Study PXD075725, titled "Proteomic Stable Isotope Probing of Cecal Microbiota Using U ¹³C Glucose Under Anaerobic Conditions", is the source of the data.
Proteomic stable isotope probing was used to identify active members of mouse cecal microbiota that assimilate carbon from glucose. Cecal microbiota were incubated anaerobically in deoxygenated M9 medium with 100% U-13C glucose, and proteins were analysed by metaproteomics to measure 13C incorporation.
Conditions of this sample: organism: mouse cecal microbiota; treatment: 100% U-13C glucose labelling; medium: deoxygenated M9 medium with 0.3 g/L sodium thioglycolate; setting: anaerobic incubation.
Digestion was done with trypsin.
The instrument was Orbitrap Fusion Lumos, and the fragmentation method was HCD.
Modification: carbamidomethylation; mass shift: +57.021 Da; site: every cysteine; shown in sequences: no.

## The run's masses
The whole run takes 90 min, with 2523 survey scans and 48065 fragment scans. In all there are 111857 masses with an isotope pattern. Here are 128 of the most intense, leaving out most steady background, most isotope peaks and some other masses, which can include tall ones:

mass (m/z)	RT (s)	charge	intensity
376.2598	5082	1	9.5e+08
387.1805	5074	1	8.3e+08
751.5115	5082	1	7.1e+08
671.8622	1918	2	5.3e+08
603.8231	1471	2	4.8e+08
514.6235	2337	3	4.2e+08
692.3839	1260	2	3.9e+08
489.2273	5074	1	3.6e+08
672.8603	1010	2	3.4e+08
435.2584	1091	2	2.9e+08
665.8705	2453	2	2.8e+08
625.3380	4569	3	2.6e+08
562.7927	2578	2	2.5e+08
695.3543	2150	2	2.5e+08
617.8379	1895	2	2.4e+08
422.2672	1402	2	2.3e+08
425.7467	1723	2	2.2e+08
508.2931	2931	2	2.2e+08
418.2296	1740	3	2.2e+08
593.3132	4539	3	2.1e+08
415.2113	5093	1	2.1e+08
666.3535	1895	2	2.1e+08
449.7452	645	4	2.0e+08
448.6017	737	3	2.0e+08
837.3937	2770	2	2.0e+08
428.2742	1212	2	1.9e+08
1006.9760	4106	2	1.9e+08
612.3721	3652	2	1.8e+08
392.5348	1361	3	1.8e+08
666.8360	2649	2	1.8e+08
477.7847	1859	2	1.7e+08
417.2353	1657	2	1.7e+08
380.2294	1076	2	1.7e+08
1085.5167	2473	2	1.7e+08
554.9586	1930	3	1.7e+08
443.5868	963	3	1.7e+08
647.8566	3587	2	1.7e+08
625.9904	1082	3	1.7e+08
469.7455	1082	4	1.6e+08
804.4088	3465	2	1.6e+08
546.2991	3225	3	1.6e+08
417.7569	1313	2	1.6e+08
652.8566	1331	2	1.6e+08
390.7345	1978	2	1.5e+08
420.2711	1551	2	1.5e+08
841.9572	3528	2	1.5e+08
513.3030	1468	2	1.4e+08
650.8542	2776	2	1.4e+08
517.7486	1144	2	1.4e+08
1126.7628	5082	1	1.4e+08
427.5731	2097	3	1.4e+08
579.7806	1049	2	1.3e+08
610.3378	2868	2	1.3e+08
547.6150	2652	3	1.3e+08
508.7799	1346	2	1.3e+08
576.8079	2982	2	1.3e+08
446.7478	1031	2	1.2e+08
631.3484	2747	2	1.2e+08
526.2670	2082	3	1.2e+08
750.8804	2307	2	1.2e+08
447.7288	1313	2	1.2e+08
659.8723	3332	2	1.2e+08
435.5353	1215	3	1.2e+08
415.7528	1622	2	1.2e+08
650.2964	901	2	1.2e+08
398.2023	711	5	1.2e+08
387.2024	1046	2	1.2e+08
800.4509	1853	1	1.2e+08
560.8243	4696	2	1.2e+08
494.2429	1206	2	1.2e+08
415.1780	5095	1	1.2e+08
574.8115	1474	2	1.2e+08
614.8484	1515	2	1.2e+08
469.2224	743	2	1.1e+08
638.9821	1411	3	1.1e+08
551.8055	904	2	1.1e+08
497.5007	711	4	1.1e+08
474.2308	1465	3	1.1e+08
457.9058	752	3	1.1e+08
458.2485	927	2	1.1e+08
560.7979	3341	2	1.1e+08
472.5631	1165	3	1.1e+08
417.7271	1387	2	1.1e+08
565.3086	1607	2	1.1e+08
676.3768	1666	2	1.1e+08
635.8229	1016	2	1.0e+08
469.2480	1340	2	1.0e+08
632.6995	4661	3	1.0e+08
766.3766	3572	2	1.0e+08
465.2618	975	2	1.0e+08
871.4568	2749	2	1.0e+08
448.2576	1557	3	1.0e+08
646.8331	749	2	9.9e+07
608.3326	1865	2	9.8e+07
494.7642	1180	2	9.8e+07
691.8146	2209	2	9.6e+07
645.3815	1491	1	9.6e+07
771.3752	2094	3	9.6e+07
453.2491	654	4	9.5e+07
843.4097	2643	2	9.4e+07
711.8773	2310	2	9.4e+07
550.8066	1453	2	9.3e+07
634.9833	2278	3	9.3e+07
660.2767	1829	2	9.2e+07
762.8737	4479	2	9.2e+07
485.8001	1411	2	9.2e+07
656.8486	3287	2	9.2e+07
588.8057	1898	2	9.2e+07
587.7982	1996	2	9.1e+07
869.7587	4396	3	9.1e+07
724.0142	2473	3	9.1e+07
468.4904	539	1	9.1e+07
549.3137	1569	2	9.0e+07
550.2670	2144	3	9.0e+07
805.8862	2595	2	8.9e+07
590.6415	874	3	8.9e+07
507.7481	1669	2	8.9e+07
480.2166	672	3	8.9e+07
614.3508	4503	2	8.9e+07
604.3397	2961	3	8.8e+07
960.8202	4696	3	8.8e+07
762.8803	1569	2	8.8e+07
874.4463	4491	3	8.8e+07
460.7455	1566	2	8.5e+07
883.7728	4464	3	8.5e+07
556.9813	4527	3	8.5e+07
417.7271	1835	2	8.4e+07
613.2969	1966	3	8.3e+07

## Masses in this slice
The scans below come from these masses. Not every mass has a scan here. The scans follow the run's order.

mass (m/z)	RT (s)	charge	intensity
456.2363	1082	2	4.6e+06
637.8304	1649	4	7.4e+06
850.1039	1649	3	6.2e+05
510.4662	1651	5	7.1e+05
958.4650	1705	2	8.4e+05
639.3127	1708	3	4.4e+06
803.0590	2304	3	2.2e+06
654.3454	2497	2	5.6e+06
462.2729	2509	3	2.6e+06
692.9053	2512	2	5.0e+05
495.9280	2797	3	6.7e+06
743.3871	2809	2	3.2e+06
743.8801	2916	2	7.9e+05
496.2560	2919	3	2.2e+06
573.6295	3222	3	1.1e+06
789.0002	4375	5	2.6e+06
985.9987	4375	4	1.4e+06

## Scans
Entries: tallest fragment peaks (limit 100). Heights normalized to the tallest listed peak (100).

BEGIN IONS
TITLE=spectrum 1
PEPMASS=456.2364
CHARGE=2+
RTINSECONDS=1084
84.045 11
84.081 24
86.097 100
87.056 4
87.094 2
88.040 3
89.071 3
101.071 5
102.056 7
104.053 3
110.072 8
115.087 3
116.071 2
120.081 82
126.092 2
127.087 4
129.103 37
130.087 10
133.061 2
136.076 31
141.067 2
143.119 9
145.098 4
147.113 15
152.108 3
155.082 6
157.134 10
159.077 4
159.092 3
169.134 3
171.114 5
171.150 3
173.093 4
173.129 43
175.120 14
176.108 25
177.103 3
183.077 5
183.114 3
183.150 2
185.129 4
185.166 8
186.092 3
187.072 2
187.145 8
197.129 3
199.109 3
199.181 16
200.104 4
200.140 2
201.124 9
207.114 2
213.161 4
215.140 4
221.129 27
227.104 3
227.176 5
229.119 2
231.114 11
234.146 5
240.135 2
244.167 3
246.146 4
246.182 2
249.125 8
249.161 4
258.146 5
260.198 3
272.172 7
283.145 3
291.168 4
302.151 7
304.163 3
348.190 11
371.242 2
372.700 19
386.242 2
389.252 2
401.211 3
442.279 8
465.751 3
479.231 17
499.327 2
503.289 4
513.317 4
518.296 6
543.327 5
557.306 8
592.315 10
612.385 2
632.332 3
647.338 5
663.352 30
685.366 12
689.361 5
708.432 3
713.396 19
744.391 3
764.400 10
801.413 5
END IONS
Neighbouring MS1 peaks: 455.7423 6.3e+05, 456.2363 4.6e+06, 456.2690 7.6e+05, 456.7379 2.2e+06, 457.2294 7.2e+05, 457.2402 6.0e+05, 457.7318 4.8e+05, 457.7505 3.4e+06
Annotation:
mz,ion
86.10,imm. L/I
120.08,imm. F
129.10,y1-18
663.35,y7
221.13,a2
84.08,imm. K-17
479.23,y5
147.11,y1
348.19,y4
231.11,b2-18
764.40,y8
592.32,y6
130.09,y1-17
249.13,b2
302.15,b3-18
234.15,y2
291.17,y3
104.05,imm. M
ID: FTAIMGGSK
Match confidence: 99%

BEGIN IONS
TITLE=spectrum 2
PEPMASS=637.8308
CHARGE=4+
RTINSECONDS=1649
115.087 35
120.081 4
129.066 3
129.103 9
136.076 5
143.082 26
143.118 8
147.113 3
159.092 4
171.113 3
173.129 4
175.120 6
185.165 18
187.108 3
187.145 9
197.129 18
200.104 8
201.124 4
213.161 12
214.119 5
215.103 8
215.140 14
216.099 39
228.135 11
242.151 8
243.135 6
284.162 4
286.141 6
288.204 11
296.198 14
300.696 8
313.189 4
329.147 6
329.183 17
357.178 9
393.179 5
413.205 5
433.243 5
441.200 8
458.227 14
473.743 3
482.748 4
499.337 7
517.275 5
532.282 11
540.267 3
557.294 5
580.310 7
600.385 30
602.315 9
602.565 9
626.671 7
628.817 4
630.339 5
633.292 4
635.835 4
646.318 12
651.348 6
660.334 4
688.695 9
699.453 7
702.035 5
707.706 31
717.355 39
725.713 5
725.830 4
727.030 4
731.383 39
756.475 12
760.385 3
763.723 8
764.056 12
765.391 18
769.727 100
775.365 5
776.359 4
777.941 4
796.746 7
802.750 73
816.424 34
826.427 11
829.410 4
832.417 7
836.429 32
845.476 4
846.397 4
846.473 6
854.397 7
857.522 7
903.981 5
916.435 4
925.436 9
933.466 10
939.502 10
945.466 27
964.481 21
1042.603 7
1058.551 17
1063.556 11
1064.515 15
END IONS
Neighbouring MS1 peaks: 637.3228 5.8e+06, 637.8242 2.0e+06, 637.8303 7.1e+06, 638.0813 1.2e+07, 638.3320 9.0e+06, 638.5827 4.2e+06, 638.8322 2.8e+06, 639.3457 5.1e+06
Annotation:
mz,ion
769.73,y21^3
802.75,y22^3
731.38,y20^3
115.09,a2
707.71,y19^3
600.39,y5
143.08,b2
329.18,a4
756.48,y7
826.43,y23^3
939.50,y17^2
357.18,b4
602.57,y22^4 isotope
925.44,b18^2
602.32,y22^4
688.70,y18^3
129.10,y1-18
215.10,internal VD
143.12,internal AV-28
242.15,b3
300.70,y5^2
499.34,y4
857.52,y8
626.67,y17^3
699.45,y6
1042.60,y10
846.47,y15^2
286.14,internal AVD
903.98,y16^2
173.13,internal VT-28
846.40,b16^2
201.12,internal VT
633.29,b12^2
777.94,y14^2
159.09,imm. W
916.44,b18-18^2
147.11,y1
129.07,internal AG
171.11,internal AV
187.11,internal VD-28
ID: AAVDAGWADHDRQIGQTGVTVRPK
Match confidence: 99%

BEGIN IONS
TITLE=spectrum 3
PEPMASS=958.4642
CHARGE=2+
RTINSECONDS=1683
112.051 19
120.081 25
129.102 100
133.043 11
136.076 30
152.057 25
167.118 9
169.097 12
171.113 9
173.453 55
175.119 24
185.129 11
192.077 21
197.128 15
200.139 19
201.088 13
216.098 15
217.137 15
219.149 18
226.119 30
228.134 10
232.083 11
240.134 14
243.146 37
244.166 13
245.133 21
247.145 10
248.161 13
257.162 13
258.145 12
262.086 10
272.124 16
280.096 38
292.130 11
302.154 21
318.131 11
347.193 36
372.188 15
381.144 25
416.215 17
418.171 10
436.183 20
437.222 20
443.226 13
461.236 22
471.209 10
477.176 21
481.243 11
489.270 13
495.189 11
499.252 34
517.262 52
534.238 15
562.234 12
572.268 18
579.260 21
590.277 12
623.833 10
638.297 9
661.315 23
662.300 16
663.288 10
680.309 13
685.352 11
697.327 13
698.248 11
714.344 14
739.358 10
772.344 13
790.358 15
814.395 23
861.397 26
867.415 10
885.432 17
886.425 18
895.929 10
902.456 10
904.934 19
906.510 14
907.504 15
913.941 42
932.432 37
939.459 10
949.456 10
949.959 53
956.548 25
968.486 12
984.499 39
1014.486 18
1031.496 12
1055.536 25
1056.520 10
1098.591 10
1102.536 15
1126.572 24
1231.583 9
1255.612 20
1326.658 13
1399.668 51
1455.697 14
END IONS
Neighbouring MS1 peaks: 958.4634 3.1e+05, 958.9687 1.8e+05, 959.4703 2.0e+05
Annotation:
mz,ion
949.96,prec-17^2
517.26,b5
1399.67,y14
913.94,b18^2
984.50,b10
932.43,y9
243.15,internal NK
347.19,y3
499.25,b5-18
861.40,y8
1055.54,b11
1126.57,b12
661.32,y6
814.40,b8
461.24,y4
1255.61,b13
200.14,b2
904.93,b18-18^2
572.27,y5-18
416.22,b4
885.43,b9
272.12,internal AEA
1102.54,y11
372.19,internal ENK
790.36,y7
240.13,internal KE-18
1455.70,b15
1326.66,b14
489.27,a5
201.09,y2-18
443.23,y4-18
772.34,y7-18
590.28,y5
258.15,internal KE
1031.50,y10
169.10,internal PA
318.13,internal SET
685.35,b7
867.42,b9-18
949.46,prec-18^2
1231.58,y12
171.11,internal AV
ID: KASETPAEAVAAEAENKEA
Match confidence: 99%

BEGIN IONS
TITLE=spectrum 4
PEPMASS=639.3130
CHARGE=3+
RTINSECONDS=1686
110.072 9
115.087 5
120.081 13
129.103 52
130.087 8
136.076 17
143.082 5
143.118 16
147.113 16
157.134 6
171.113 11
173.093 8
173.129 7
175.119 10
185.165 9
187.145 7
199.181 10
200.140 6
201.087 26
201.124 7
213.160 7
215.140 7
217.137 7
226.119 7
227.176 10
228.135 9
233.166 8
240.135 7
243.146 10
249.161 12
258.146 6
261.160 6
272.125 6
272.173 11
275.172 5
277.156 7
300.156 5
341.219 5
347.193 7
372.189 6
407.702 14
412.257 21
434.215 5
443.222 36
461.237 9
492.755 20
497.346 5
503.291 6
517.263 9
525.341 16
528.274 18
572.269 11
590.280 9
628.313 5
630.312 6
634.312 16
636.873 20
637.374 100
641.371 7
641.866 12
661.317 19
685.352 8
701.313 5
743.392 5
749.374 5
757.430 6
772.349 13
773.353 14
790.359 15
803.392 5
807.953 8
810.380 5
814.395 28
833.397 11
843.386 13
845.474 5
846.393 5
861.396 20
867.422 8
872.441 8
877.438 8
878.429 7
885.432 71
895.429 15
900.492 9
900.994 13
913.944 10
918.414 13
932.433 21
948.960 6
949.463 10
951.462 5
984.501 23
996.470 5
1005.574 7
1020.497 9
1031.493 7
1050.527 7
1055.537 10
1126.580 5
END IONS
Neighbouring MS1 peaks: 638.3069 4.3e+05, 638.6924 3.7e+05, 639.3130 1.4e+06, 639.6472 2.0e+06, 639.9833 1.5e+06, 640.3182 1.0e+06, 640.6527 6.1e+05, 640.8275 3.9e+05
The same neutral mass as scan 3, in a different charge state and at about the same time. The peaks in common include scan 3's b18^2, y3, y4, y5, y6, y7, y8 and y9.
Annotation:
mz,ion
885.43,b9
443.22,b9^2
814.40,b8
201.09,y2-18
984.50,b10
932.43,y9
492.76,b10^2
861.40,y8
661.32,y6
528.27,b11^2
790.36,y7
407.70,b8^2
772.35,y7-18
843.39,y8-18
572.27,y5-18
913.94,b18^2
1055.54,b11
517.26,b5
590.28,y5
461.24,y4
685.35,b7
867.42,b9-18
347.19,y3
372.19,internal ENK
272.13,internal AEA
200.14,b2
434.22,b9-18^2
1126.58,b12
628.31,b13^2
300.16,internal EAV
ID: KASETPAEAVAAEAENKEA
Match confidence: 99%

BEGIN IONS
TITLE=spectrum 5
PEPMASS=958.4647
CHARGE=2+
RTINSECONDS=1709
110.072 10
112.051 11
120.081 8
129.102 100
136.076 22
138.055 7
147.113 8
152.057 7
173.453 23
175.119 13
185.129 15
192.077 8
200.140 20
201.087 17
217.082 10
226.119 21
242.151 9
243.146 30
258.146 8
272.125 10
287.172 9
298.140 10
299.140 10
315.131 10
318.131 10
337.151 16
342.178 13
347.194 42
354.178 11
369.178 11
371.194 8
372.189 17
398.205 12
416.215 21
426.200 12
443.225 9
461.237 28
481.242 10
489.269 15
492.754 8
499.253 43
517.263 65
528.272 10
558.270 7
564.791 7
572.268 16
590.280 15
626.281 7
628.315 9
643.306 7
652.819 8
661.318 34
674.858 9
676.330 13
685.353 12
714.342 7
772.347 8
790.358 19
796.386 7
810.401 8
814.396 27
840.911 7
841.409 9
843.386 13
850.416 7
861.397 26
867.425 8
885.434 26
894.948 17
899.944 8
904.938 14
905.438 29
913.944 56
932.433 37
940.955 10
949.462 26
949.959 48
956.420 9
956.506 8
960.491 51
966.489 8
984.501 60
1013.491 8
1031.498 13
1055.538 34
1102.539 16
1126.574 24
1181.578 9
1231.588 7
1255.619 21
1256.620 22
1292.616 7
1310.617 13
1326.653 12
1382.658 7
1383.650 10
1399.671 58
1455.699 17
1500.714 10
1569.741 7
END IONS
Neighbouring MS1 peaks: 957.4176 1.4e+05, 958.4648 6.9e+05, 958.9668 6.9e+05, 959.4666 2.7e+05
The same precursor as scan 3 and at about the same time. Shared peaks include that scan's y6, y7, y8, y9, y10, y11, y12 and y14.
Annotation:
mz,ion
517.26,b5
984.50,b10
1399.67,y14
913.94,b18^2
949.96,prec-17^2
499.25,b5-18
347.19,y3
932.43,y9
661.32,y6
1055.54,b11
243.15,internal NK
905.44,b18-17^2
461.24,y4
814.40,b8
949.46,prec-18^2
861.40,y8
885.43,b9
1126.57,b12
1256.62,b13 isotope
416.22,b4
1255.62,b13
200.14,b2
790.36,y7
201.09,y2-18
1455.70,b15
372.19,internal ENK
572.27,y5-18
1102.54,y11
590.28,y5
489.27,a5
904.94,b18-18^2
1031.50,y10
843.39,y8-18
685.35,b7
398.21,b4-18
1326.65,b14
369.18,internal PAEA
354.18,internal ENK-18
1500.71,y15
272.13,internal AEA
1383.65,y14-17 isotope
528.27,b11^2
298.14,internal PAE
315.13,internal AEN
217.08,internal SE
318.13,internal SET
841.41,b17-17^2 isotope
242.15,internal AVA
443.23,b9^2
287.17,b3
628.32,b13^2
772.35,y7-18
867.43,b9-18
492.75,b10^2
1013.49,y10-18
258.15,internal KE
966.49,b10-18
956.51,a10
371.19,internal AEAV
1382.66,y14-17
643.31,y6-18
1569.74,b16
840.91,b17-17^2
796.39,b8-18
1231.59,y12
ID: KASETPAEAVAAEAENKEA
Match confidence: 99%

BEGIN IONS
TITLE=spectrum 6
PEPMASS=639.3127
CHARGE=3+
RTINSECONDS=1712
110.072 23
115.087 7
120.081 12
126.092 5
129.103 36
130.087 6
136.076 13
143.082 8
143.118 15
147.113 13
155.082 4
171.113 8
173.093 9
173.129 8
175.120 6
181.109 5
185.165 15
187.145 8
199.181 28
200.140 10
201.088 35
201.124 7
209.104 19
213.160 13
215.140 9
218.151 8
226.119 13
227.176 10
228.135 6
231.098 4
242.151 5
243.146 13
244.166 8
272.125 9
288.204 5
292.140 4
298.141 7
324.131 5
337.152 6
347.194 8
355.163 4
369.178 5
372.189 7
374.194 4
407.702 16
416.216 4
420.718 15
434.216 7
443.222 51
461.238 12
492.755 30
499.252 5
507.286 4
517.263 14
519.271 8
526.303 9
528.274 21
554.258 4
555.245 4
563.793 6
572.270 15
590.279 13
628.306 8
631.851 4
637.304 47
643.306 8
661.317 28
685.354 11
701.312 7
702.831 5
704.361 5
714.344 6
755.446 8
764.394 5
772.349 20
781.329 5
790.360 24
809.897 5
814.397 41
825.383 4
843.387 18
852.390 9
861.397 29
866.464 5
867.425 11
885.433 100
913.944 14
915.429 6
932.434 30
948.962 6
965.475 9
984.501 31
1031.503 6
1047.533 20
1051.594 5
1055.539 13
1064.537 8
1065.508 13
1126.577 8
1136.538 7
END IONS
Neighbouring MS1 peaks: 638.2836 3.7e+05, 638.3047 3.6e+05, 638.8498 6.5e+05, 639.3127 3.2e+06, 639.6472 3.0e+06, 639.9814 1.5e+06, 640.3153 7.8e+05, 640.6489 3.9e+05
Same precursor as scan 4 and at about the same time. Shared peaks include scan 4's b18^2, y3, y4, y5, y6, y7, y8 and y9.
Annotation:
mz,ion
885.43,b9
443.22,b9^2
814.40,b8
201.09,y2-18
984.50,b10
492.76,b10^2
932.43,y9
861.40,y8
661.32,y6
790.36,y7
528.27,b11^2
772.35,y7-18
843.39,y8-18
407.70,b8^2
572.27,y5-18
143.12,internal AV-28
517.26,b5
913.94,b18^2
243.15,internal NK
1055.54,b11
590.28,y5
461.24,y4
867.43,b9-18
685.35,b7
200.14,b2
272.13,internal AEA
347.19,y3
171.11,internal AV
519.27,b11-18^2
1126.58,b12
143.08,internal AA
643.31,y6-18
372.19,internal ENK
115.09,internal AA-28
298.14,internal PAE
434.22,b9-18^2
563.79,b12^2
1031.50,y10
499.25,b5-18
242.15,internal AVA
369.18,internal PAEA
231.10,internal ET
416.22,b4
ID: KASETPAEAVAAEAENKEA
Match confidence: 99%

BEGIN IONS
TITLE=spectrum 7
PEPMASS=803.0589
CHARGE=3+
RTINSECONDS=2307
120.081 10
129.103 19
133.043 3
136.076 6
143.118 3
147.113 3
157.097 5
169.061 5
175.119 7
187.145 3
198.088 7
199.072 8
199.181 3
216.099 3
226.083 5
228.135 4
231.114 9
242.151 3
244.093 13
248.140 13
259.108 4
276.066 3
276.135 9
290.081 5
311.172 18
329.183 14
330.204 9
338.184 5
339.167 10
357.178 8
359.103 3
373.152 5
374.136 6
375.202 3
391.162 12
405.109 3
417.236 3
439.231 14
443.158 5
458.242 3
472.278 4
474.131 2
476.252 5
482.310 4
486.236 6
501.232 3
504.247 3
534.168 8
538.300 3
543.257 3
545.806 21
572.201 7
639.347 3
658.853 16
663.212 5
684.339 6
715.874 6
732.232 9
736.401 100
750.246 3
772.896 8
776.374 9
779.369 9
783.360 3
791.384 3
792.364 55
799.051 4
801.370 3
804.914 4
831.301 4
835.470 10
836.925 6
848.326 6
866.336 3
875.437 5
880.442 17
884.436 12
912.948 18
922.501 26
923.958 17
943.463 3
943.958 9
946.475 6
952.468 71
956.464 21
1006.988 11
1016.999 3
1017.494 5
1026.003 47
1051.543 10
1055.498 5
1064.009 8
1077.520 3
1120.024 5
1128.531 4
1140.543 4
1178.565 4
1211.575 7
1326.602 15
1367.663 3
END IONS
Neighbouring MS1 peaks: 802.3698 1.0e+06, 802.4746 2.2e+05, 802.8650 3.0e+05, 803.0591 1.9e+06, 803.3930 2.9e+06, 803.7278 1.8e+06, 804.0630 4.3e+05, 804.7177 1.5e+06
Annotation:
mz,ion
952.47,y17^2
1026.00,y18^2
545.81,y9^2
880.44,y15^2
923.96,y16^2
658.85,y11^2
329.18,a4
244.09,b3
339.17,b4-18
120.08,imm. F
943.96,y17-17^2
357.18,b4
772.90,y13^2
175.12,y1
486.24,b5-18
715.87,y12^2
836.93,y14^2
476.25,a5
169.06,b2-18
226.08,b3-18
1017.49,y18-17^2
482.31,y4
228.14,internal GGL
543.26,b6-18
943.46,y17-18^2
216.10,a3
375.20,internal GGLF
504.25,b5
1017.00,y18-18^2
ID: EGGLFGSSQNNPEPPEREPLPR
Match confidence: 99%

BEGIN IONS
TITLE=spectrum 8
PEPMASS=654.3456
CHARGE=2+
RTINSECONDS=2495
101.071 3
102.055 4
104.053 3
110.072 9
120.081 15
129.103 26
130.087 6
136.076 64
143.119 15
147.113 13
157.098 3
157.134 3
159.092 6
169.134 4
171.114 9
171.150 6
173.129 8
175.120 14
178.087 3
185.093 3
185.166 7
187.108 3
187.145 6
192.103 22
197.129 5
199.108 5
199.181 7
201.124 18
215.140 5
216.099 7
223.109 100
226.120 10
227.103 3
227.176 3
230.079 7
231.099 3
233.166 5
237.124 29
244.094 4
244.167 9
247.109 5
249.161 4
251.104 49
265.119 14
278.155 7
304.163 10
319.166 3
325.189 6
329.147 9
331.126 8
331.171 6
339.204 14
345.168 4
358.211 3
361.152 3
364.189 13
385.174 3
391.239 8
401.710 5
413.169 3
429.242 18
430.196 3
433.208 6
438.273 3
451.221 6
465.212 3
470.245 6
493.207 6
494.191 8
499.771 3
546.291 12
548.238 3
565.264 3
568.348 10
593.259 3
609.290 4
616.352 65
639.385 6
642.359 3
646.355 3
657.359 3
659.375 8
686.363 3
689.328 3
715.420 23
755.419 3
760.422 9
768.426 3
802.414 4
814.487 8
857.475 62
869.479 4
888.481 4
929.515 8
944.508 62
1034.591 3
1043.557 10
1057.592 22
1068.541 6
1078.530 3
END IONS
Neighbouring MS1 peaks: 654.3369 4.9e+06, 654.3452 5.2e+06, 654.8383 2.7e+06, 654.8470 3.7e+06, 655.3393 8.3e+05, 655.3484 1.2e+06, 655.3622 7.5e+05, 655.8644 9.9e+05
Annotation:
mz,ion
223.11,a2
136.08,imm. Y
944.51,y8
857.48,y7
251.10,b2
1057.59,y9
201.12,internal IS
429.24,y7^2
175.12,y1
364.19,b3
546.29,y4
304.16,y2
171.11,internal PT-28
760.42,y6
173.13,internal IS-28
659.38,y5
199.18,internal II-28
433.21,y3
187.15,internal TI-28
451.22,b4
215.14,internal TI
199.11,internal PT
197.13,internal TI-18
102.06,imm. E
185.09,internal SP
157.10,internal SP-28
227.18,internal II
ID: SYISPTIIEER
Match confidence: 99%

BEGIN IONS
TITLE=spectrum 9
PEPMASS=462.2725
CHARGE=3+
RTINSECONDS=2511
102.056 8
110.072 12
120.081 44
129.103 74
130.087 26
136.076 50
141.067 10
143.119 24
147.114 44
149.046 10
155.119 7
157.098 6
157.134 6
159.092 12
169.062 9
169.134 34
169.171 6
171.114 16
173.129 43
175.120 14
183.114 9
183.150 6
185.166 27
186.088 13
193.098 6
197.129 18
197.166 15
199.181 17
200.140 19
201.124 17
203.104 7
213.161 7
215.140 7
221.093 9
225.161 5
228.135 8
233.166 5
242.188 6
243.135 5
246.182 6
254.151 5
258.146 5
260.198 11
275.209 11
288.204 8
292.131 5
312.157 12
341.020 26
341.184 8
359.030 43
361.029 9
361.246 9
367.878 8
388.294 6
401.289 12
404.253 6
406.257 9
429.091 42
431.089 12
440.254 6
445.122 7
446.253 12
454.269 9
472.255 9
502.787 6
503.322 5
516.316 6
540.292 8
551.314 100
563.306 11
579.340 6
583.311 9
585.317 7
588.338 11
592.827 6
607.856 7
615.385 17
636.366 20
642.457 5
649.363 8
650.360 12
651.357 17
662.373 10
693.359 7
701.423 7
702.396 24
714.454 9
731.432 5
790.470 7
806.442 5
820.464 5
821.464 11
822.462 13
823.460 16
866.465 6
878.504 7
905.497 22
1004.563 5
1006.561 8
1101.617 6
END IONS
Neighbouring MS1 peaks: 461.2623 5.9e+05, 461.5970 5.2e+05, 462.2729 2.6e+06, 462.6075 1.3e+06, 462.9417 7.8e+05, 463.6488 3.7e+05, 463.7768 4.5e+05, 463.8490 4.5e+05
Annotation:
mz,ion
551.31,y10^2
129.10,y1-18
147.11,y1
130.09,y1-17
143.12,a2
905.50,y8
636.37,y12^2
171.11,b2
312.16,internal PVD
260.20,y2
563.31,y5
662.37,y6
361.25,y3
1006.56,b10-18
367.88,y10^3
607.86,y11^2
790.47,y7
1101.62,y10
502.79,y9^2
440.25,internal PVDK
242.19,y2-18
1004.56,y9
ID: LGLPVDKVSDTLK
Match confidence: 99%

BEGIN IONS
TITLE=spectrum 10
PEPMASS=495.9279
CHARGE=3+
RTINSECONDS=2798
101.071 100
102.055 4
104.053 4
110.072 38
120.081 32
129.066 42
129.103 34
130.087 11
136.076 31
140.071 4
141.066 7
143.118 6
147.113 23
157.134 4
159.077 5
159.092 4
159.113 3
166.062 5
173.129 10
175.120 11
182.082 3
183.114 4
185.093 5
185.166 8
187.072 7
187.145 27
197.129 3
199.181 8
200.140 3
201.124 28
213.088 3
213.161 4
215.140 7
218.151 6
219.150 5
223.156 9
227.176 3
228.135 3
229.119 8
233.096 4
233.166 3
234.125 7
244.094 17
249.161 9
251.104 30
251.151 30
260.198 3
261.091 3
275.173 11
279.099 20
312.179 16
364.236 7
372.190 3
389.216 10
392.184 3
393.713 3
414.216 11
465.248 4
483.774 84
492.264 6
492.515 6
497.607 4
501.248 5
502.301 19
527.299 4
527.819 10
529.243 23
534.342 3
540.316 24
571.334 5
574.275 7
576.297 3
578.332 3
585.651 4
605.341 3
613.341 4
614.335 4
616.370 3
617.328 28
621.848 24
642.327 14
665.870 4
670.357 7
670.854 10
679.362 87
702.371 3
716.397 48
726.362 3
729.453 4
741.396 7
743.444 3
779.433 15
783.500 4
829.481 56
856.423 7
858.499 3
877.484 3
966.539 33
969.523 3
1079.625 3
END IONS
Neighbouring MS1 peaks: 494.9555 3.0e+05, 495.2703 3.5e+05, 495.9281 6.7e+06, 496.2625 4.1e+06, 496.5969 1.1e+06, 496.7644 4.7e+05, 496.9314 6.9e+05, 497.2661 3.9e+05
Annotation:
mz,ion
101.07,a2
679.36,y12^2
483.77,y9^2
829.48,y8
716.40,y7
129.07,b2
110.07,imm. H
129.10,y1-18
966.54,y9
136.08,imm. Y
251.10,internal DY-28
251.15,internal IH
617.33,y6
201.12,y2-17
621.85,y11^2
540.32,y10^2
529.24,internal DYIH
147.11,y1
279.10,internal DY
502.30,y5
244.09,b3
130.09,y1-17
275.17,y3
414.22,internal YIH
670.85,y12-17^2
389.22,y4
223.16,internal IH-28
185.17,internal LV-28
229.12,internal DL
187.07,internal AD
670.36,y12-18^2
364.24,internal IHL
218.15,y2
159.08,internal AD-28
465.25,internal HLVD
213.16,internal LV
527.30,internal YIHL
613.34,y11-17^2
200.14,y2-18
372.19,y4-17
228.14,internal LN
392.18,internal DYI
1079.63,y10
ID: GADYIHLVDLNGAK
Match confidence: 99%

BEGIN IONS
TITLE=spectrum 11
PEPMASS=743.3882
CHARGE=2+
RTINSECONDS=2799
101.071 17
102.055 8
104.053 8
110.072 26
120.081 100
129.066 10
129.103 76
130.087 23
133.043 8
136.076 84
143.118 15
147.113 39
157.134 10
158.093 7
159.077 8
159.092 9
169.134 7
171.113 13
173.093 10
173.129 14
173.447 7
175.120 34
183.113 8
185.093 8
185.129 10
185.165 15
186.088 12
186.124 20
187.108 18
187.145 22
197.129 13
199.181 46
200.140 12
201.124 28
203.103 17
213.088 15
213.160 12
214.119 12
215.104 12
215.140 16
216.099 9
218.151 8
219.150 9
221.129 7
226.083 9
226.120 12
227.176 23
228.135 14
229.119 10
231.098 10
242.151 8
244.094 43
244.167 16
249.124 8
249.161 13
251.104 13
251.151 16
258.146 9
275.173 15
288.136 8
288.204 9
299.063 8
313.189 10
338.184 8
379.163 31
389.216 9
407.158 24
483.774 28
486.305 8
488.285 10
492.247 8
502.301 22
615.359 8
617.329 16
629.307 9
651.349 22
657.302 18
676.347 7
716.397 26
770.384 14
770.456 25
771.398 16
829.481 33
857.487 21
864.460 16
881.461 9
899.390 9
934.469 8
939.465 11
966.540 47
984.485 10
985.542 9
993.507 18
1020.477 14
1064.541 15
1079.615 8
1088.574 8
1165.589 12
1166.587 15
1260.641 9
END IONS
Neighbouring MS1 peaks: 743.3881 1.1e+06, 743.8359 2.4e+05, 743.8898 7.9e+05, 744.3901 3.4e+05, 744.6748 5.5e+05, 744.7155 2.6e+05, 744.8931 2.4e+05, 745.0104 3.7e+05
The same neutral mass as scan 10, at another charge and at about the same time. The peaks in common include scan 10's y4, y5, y6, y7, y8, y9, y9^2 and y10.
Annotation:
mz,ion
136.08,imm. Y
129.10,y1-18
966.54,y9
244.09,b3
147.11,y1
829.48,y8
379.16,a4
201.12,y2-17
483.77,y9^2
110.07,imm. H
716.40,y7
407.16,b4
130.09,y1-17
502.30,y5
657.30,b6
101.07,a2
617.33,y6
275.17,y3
770.38,b7
200.14,y2-18
984.49,b9
129.07,b2
216.10,a3
629.31,a6
226.08,b3-18
258.15,y3-17
389.22,y4
218.15,y2
1079.62,y10
ID: GADYIHLVDLNGAK
Match confidence: 99%
Likely interfering peptide: LGFTAENVYNQVK [z=2] - b2 171.11, y4 488.29, y5 651.35, y7 864.46, y8 993.51, y9 1064.54, y10 1165.59

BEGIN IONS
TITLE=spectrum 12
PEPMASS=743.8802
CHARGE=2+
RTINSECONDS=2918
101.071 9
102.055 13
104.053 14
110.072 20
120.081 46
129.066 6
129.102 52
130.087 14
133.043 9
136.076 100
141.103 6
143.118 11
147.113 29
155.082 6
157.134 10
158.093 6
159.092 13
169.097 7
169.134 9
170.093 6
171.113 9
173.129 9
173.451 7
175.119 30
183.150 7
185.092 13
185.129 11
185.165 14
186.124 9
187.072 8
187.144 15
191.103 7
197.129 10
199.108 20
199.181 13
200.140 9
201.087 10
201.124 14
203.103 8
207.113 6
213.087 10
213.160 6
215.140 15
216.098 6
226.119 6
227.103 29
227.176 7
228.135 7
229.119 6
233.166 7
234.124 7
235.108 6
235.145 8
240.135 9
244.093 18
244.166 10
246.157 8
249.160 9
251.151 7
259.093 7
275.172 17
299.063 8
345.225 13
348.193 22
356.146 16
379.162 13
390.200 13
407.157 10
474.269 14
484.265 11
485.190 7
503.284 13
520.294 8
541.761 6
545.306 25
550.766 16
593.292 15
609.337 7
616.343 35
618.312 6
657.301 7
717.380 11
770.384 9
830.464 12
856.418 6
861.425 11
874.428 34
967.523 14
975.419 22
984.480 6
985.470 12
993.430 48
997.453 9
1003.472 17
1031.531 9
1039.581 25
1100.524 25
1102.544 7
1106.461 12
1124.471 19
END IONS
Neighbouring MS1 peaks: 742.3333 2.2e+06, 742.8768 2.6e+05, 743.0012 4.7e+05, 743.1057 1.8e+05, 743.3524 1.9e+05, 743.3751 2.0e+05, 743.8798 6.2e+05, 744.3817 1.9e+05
Relative to scan 10, this peptide measures about 0.98 Da heavier. The peaks in common include scan 10's b2, b3, y1 and y3. Shifted by that mass: that scan's y4 to 390.20, y5 to 503.28, y6 to 618.31, y7 to 717.38, y8 to 830.46.
Annotation:
mz,ion
136.08,imm. Y
129.10,y1-18
147.11,y1
110.07,imm. H
244.09,b3
275.17,y3
967.52,y9
201.12,y2-17
130.09,y1-17
503.28,y5
379.16,a4
390.20,y4
830.46,y8
717.38,y7
484.27,y9^2
407.16,b4
200.14,y2-18
101.07,a2
770.38,b7
657.30,b6
216.10,a3
984.48,b9
618.31,y6
129.07,b2
ID: GADYIHLVDLN[+0.9840]GAK
Match confidence: 99%

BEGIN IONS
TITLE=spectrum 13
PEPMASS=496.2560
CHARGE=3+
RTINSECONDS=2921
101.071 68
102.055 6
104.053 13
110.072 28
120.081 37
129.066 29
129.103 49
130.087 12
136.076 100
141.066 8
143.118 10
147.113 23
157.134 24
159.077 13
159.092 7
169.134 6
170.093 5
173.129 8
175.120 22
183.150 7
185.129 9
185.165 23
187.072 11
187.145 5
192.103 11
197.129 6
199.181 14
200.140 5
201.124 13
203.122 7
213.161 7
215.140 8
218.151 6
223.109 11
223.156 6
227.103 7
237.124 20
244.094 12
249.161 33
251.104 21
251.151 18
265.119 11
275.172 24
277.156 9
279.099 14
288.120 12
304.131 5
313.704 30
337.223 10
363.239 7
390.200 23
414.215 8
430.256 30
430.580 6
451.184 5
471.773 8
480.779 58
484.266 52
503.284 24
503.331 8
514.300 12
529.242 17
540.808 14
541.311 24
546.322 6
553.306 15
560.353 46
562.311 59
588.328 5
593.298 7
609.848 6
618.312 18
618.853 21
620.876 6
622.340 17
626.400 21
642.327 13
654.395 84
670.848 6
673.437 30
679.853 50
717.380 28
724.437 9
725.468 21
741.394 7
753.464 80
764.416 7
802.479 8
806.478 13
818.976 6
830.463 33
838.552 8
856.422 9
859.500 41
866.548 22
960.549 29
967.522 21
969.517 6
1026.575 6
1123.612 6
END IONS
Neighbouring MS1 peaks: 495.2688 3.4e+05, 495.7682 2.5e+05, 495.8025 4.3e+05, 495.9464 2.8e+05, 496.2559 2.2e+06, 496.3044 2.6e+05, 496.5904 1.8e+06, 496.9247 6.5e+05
The same neutral mass as scan 12, in a different charge state and at about the same time. Recurring here: scan 12's y3, y4, y5, y6, y7, y8, y9 and y9^2.
Annotation:
mz,ion
136.08,imm. Y
101.07,a2
484.27,y9^2
679.85,y12^2
129.10,y1-18
830.46,y8
129.07,b2
717.38,y7
110.07,imm. H
275.17,y3
503.28,y5
147.11,y1
390.20,y4
967.52,y9
618.31,y6
529.24,internal DYIH
622.34,y11^2
540.81,y10^2
201.12,y2-17
244.09,b3
130.09,y1-17
414.22,internal YIH
670.85,y12-18^2
218.15,y2
200.14,y2-18
ID: GADYIHLVDLN[+0.9840]GAK
Match confidence: 99%

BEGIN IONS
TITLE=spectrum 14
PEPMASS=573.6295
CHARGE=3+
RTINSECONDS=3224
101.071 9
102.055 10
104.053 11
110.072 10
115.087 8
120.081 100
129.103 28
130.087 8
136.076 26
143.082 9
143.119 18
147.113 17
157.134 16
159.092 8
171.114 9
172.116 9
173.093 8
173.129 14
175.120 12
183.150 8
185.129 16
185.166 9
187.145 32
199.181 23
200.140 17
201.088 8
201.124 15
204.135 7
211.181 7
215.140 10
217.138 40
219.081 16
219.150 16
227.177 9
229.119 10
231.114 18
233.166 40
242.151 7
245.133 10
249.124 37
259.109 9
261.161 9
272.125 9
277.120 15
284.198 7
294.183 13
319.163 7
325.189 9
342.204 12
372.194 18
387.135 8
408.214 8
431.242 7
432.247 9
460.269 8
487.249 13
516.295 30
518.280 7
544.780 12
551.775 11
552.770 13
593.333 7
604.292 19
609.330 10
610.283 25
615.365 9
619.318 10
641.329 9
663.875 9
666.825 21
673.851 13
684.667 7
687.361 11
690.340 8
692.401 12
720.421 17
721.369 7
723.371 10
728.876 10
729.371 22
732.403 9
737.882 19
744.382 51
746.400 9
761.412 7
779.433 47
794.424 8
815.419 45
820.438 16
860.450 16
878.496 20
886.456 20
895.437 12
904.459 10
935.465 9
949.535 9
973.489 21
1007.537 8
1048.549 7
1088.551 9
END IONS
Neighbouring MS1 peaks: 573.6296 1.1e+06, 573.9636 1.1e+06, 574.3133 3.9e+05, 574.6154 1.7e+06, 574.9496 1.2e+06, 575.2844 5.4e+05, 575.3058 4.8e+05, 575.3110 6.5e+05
Annotation:
mz,ion
217.14,a2
129.10,y1-18
729.37,y13-17^2
737.88,y13^2
147.11,y1
673.85,y12^2
104.05,imm. M
609.33,y11^2
102.06,imm. E
619.32,y5
728.88,y13-18^2
245.13,b2
101.07,imm. Q
732.40,y6
794.42,y14^2
130.09,y1-17
ID: MLQEAVDSLLDNSRK
Match confidence: 90%

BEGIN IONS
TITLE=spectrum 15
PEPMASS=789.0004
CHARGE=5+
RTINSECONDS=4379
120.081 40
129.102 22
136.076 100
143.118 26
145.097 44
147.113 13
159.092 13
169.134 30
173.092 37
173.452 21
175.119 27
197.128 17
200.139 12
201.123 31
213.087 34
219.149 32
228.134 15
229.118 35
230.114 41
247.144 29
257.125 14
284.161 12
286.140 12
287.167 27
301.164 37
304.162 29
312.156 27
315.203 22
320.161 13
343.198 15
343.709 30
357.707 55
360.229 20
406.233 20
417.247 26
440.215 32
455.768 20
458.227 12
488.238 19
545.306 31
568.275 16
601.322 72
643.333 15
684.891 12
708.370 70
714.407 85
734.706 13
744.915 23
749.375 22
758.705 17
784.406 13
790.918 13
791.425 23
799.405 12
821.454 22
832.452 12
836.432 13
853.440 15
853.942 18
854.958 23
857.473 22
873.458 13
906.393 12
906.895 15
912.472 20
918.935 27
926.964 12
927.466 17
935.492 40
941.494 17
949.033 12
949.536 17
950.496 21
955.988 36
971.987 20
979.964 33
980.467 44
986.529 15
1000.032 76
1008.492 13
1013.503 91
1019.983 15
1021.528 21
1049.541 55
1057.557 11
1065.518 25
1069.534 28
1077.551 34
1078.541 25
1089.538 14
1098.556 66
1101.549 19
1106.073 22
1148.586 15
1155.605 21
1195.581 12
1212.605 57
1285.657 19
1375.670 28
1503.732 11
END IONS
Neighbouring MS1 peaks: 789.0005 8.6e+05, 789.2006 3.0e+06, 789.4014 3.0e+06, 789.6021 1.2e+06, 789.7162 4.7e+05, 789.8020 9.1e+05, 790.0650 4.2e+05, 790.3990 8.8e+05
Annotation:
mz,ion
136.08,imm. Y
714.41,b7
1000.03,b19^2
601.32,b6
708.37,y5
1212.61,y9
357.71,b7^2
1049.54,y8
935.49,y7
120.08,imm. F
301.16,b6^2
440.22,internal PDVQ
545.31,y4
304.16,y2
1375.67,y10
312.16,internal VPD
175.12,y1
417.25,y3
1078.54,b29^3
821.45,y6
1106.07,b21^2
1155.61,b22^2
950.50,b18^2
455.77,b9^2
406.23,b8^2
488.24,b5
941.49,b18-18^2
568.28,internal PDVQQ
286.14,internal PST
1195.58,y9-17
1503.73,y11
ID: HGHVGIIPVFTDGQRPSTVPDVQQYYNNLYQIER
Match confidence: 99%

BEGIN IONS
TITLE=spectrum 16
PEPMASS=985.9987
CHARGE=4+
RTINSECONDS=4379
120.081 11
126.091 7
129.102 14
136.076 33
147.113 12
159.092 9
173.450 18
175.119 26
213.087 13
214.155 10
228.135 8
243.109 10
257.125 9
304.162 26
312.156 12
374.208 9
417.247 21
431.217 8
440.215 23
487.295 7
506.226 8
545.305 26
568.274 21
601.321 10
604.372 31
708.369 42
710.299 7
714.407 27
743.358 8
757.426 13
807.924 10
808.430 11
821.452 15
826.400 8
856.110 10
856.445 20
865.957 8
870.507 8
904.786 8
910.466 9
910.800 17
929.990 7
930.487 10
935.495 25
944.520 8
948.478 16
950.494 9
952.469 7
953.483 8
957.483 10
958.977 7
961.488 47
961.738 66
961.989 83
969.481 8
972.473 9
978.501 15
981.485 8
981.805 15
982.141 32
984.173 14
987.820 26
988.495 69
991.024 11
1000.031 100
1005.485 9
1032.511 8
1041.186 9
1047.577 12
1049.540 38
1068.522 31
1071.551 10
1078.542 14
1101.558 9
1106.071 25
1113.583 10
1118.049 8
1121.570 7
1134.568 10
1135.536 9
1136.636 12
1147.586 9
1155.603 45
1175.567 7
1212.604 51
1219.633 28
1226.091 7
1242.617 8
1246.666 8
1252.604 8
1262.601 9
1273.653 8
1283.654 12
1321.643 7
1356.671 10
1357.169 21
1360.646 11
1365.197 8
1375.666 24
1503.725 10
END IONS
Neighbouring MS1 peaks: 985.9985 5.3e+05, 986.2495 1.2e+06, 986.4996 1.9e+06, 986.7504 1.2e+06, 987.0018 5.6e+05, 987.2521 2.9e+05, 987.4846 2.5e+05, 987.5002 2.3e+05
The same neutral mass as scan 15, in a different charge state and at about the same time. Recurring here: that scan's y4, y5, y6, y7, y8, y9, y10 and y11.
Annotation:
mz,ion
1000.03,b19^2
1212.60,y9
1155.60,b22^2
708.37,y5
1049.54,y8
136.08,imm. Y
1219.63,b23^2
714.41,b7
304.16,y2
545.31,y4
175.12,y1
1106.07,b21^2
935.50,y7
1375.67,y10
440.22,internal PDVQ
1357.17,b25-17^2 isotope
417.25,y3
568.27,internal PDVQQ
856.45,b24^3 isotope
910.80,b25^3 isotope
821.45,y6
1078.54,b29^3
213.09,internal PD
1283.65,b24^2
312.16,internal VPD
991.02,b19-18^2
120.08,imm. F
808.43,b15^2 isotope
856.11,b24^3
807.92,b15^2
1503.73,y11
601.32,b6
1356.67,b25-17^2
257.13,internal QQ
910.47,b25^3
950.49,b18^2
1365.20,b25^2
1032.51,y8-17
228.14,internal VQ
431.22,b4
743.36,y11-18^2
ID: HGHVGIIPVFTDGQRPSTVPDVQQYYNNLYQIER
Match confidence: 99%

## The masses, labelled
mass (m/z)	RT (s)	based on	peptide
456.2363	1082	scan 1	FTAIMGGSK
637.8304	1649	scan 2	AAVDAGWADHDRQIGQTGVTVRPK
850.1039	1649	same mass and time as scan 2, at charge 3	AAVDAGWADHDRQIGQTGVTVRPK
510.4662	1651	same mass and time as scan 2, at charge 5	AAVDAGWADHDRQIGQTGVTVRPK
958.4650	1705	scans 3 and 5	KASETPAEAVAAEAENKEA
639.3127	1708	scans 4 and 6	KASETPAEAVAAEAENKEA
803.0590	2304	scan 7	EGGLFGSSQNNPEPPEREPLPR
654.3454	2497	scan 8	SYISPTIIEER
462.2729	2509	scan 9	LGLPVDKVSDTLK
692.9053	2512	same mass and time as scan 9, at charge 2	LGLPVDKVSDTLK
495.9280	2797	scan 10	GADYIHLVDLNGAK
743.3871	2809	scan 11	GADYIHLVDLNGAK
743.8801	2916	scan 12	GADYIHLVDLN[+0.9840]GAK
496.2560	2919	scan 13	GADYIHLVDLN[+0.9840]GAK
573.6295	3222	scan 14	MLQEAVDSLLDNSRK
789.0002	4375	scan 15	HGHVGIIPVFTDGQRPSTVPDVQQYYNNLYQIER
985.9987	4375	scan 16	HGHVGIIPVFTDGQRPSTVPDVQQYYNNLYQIER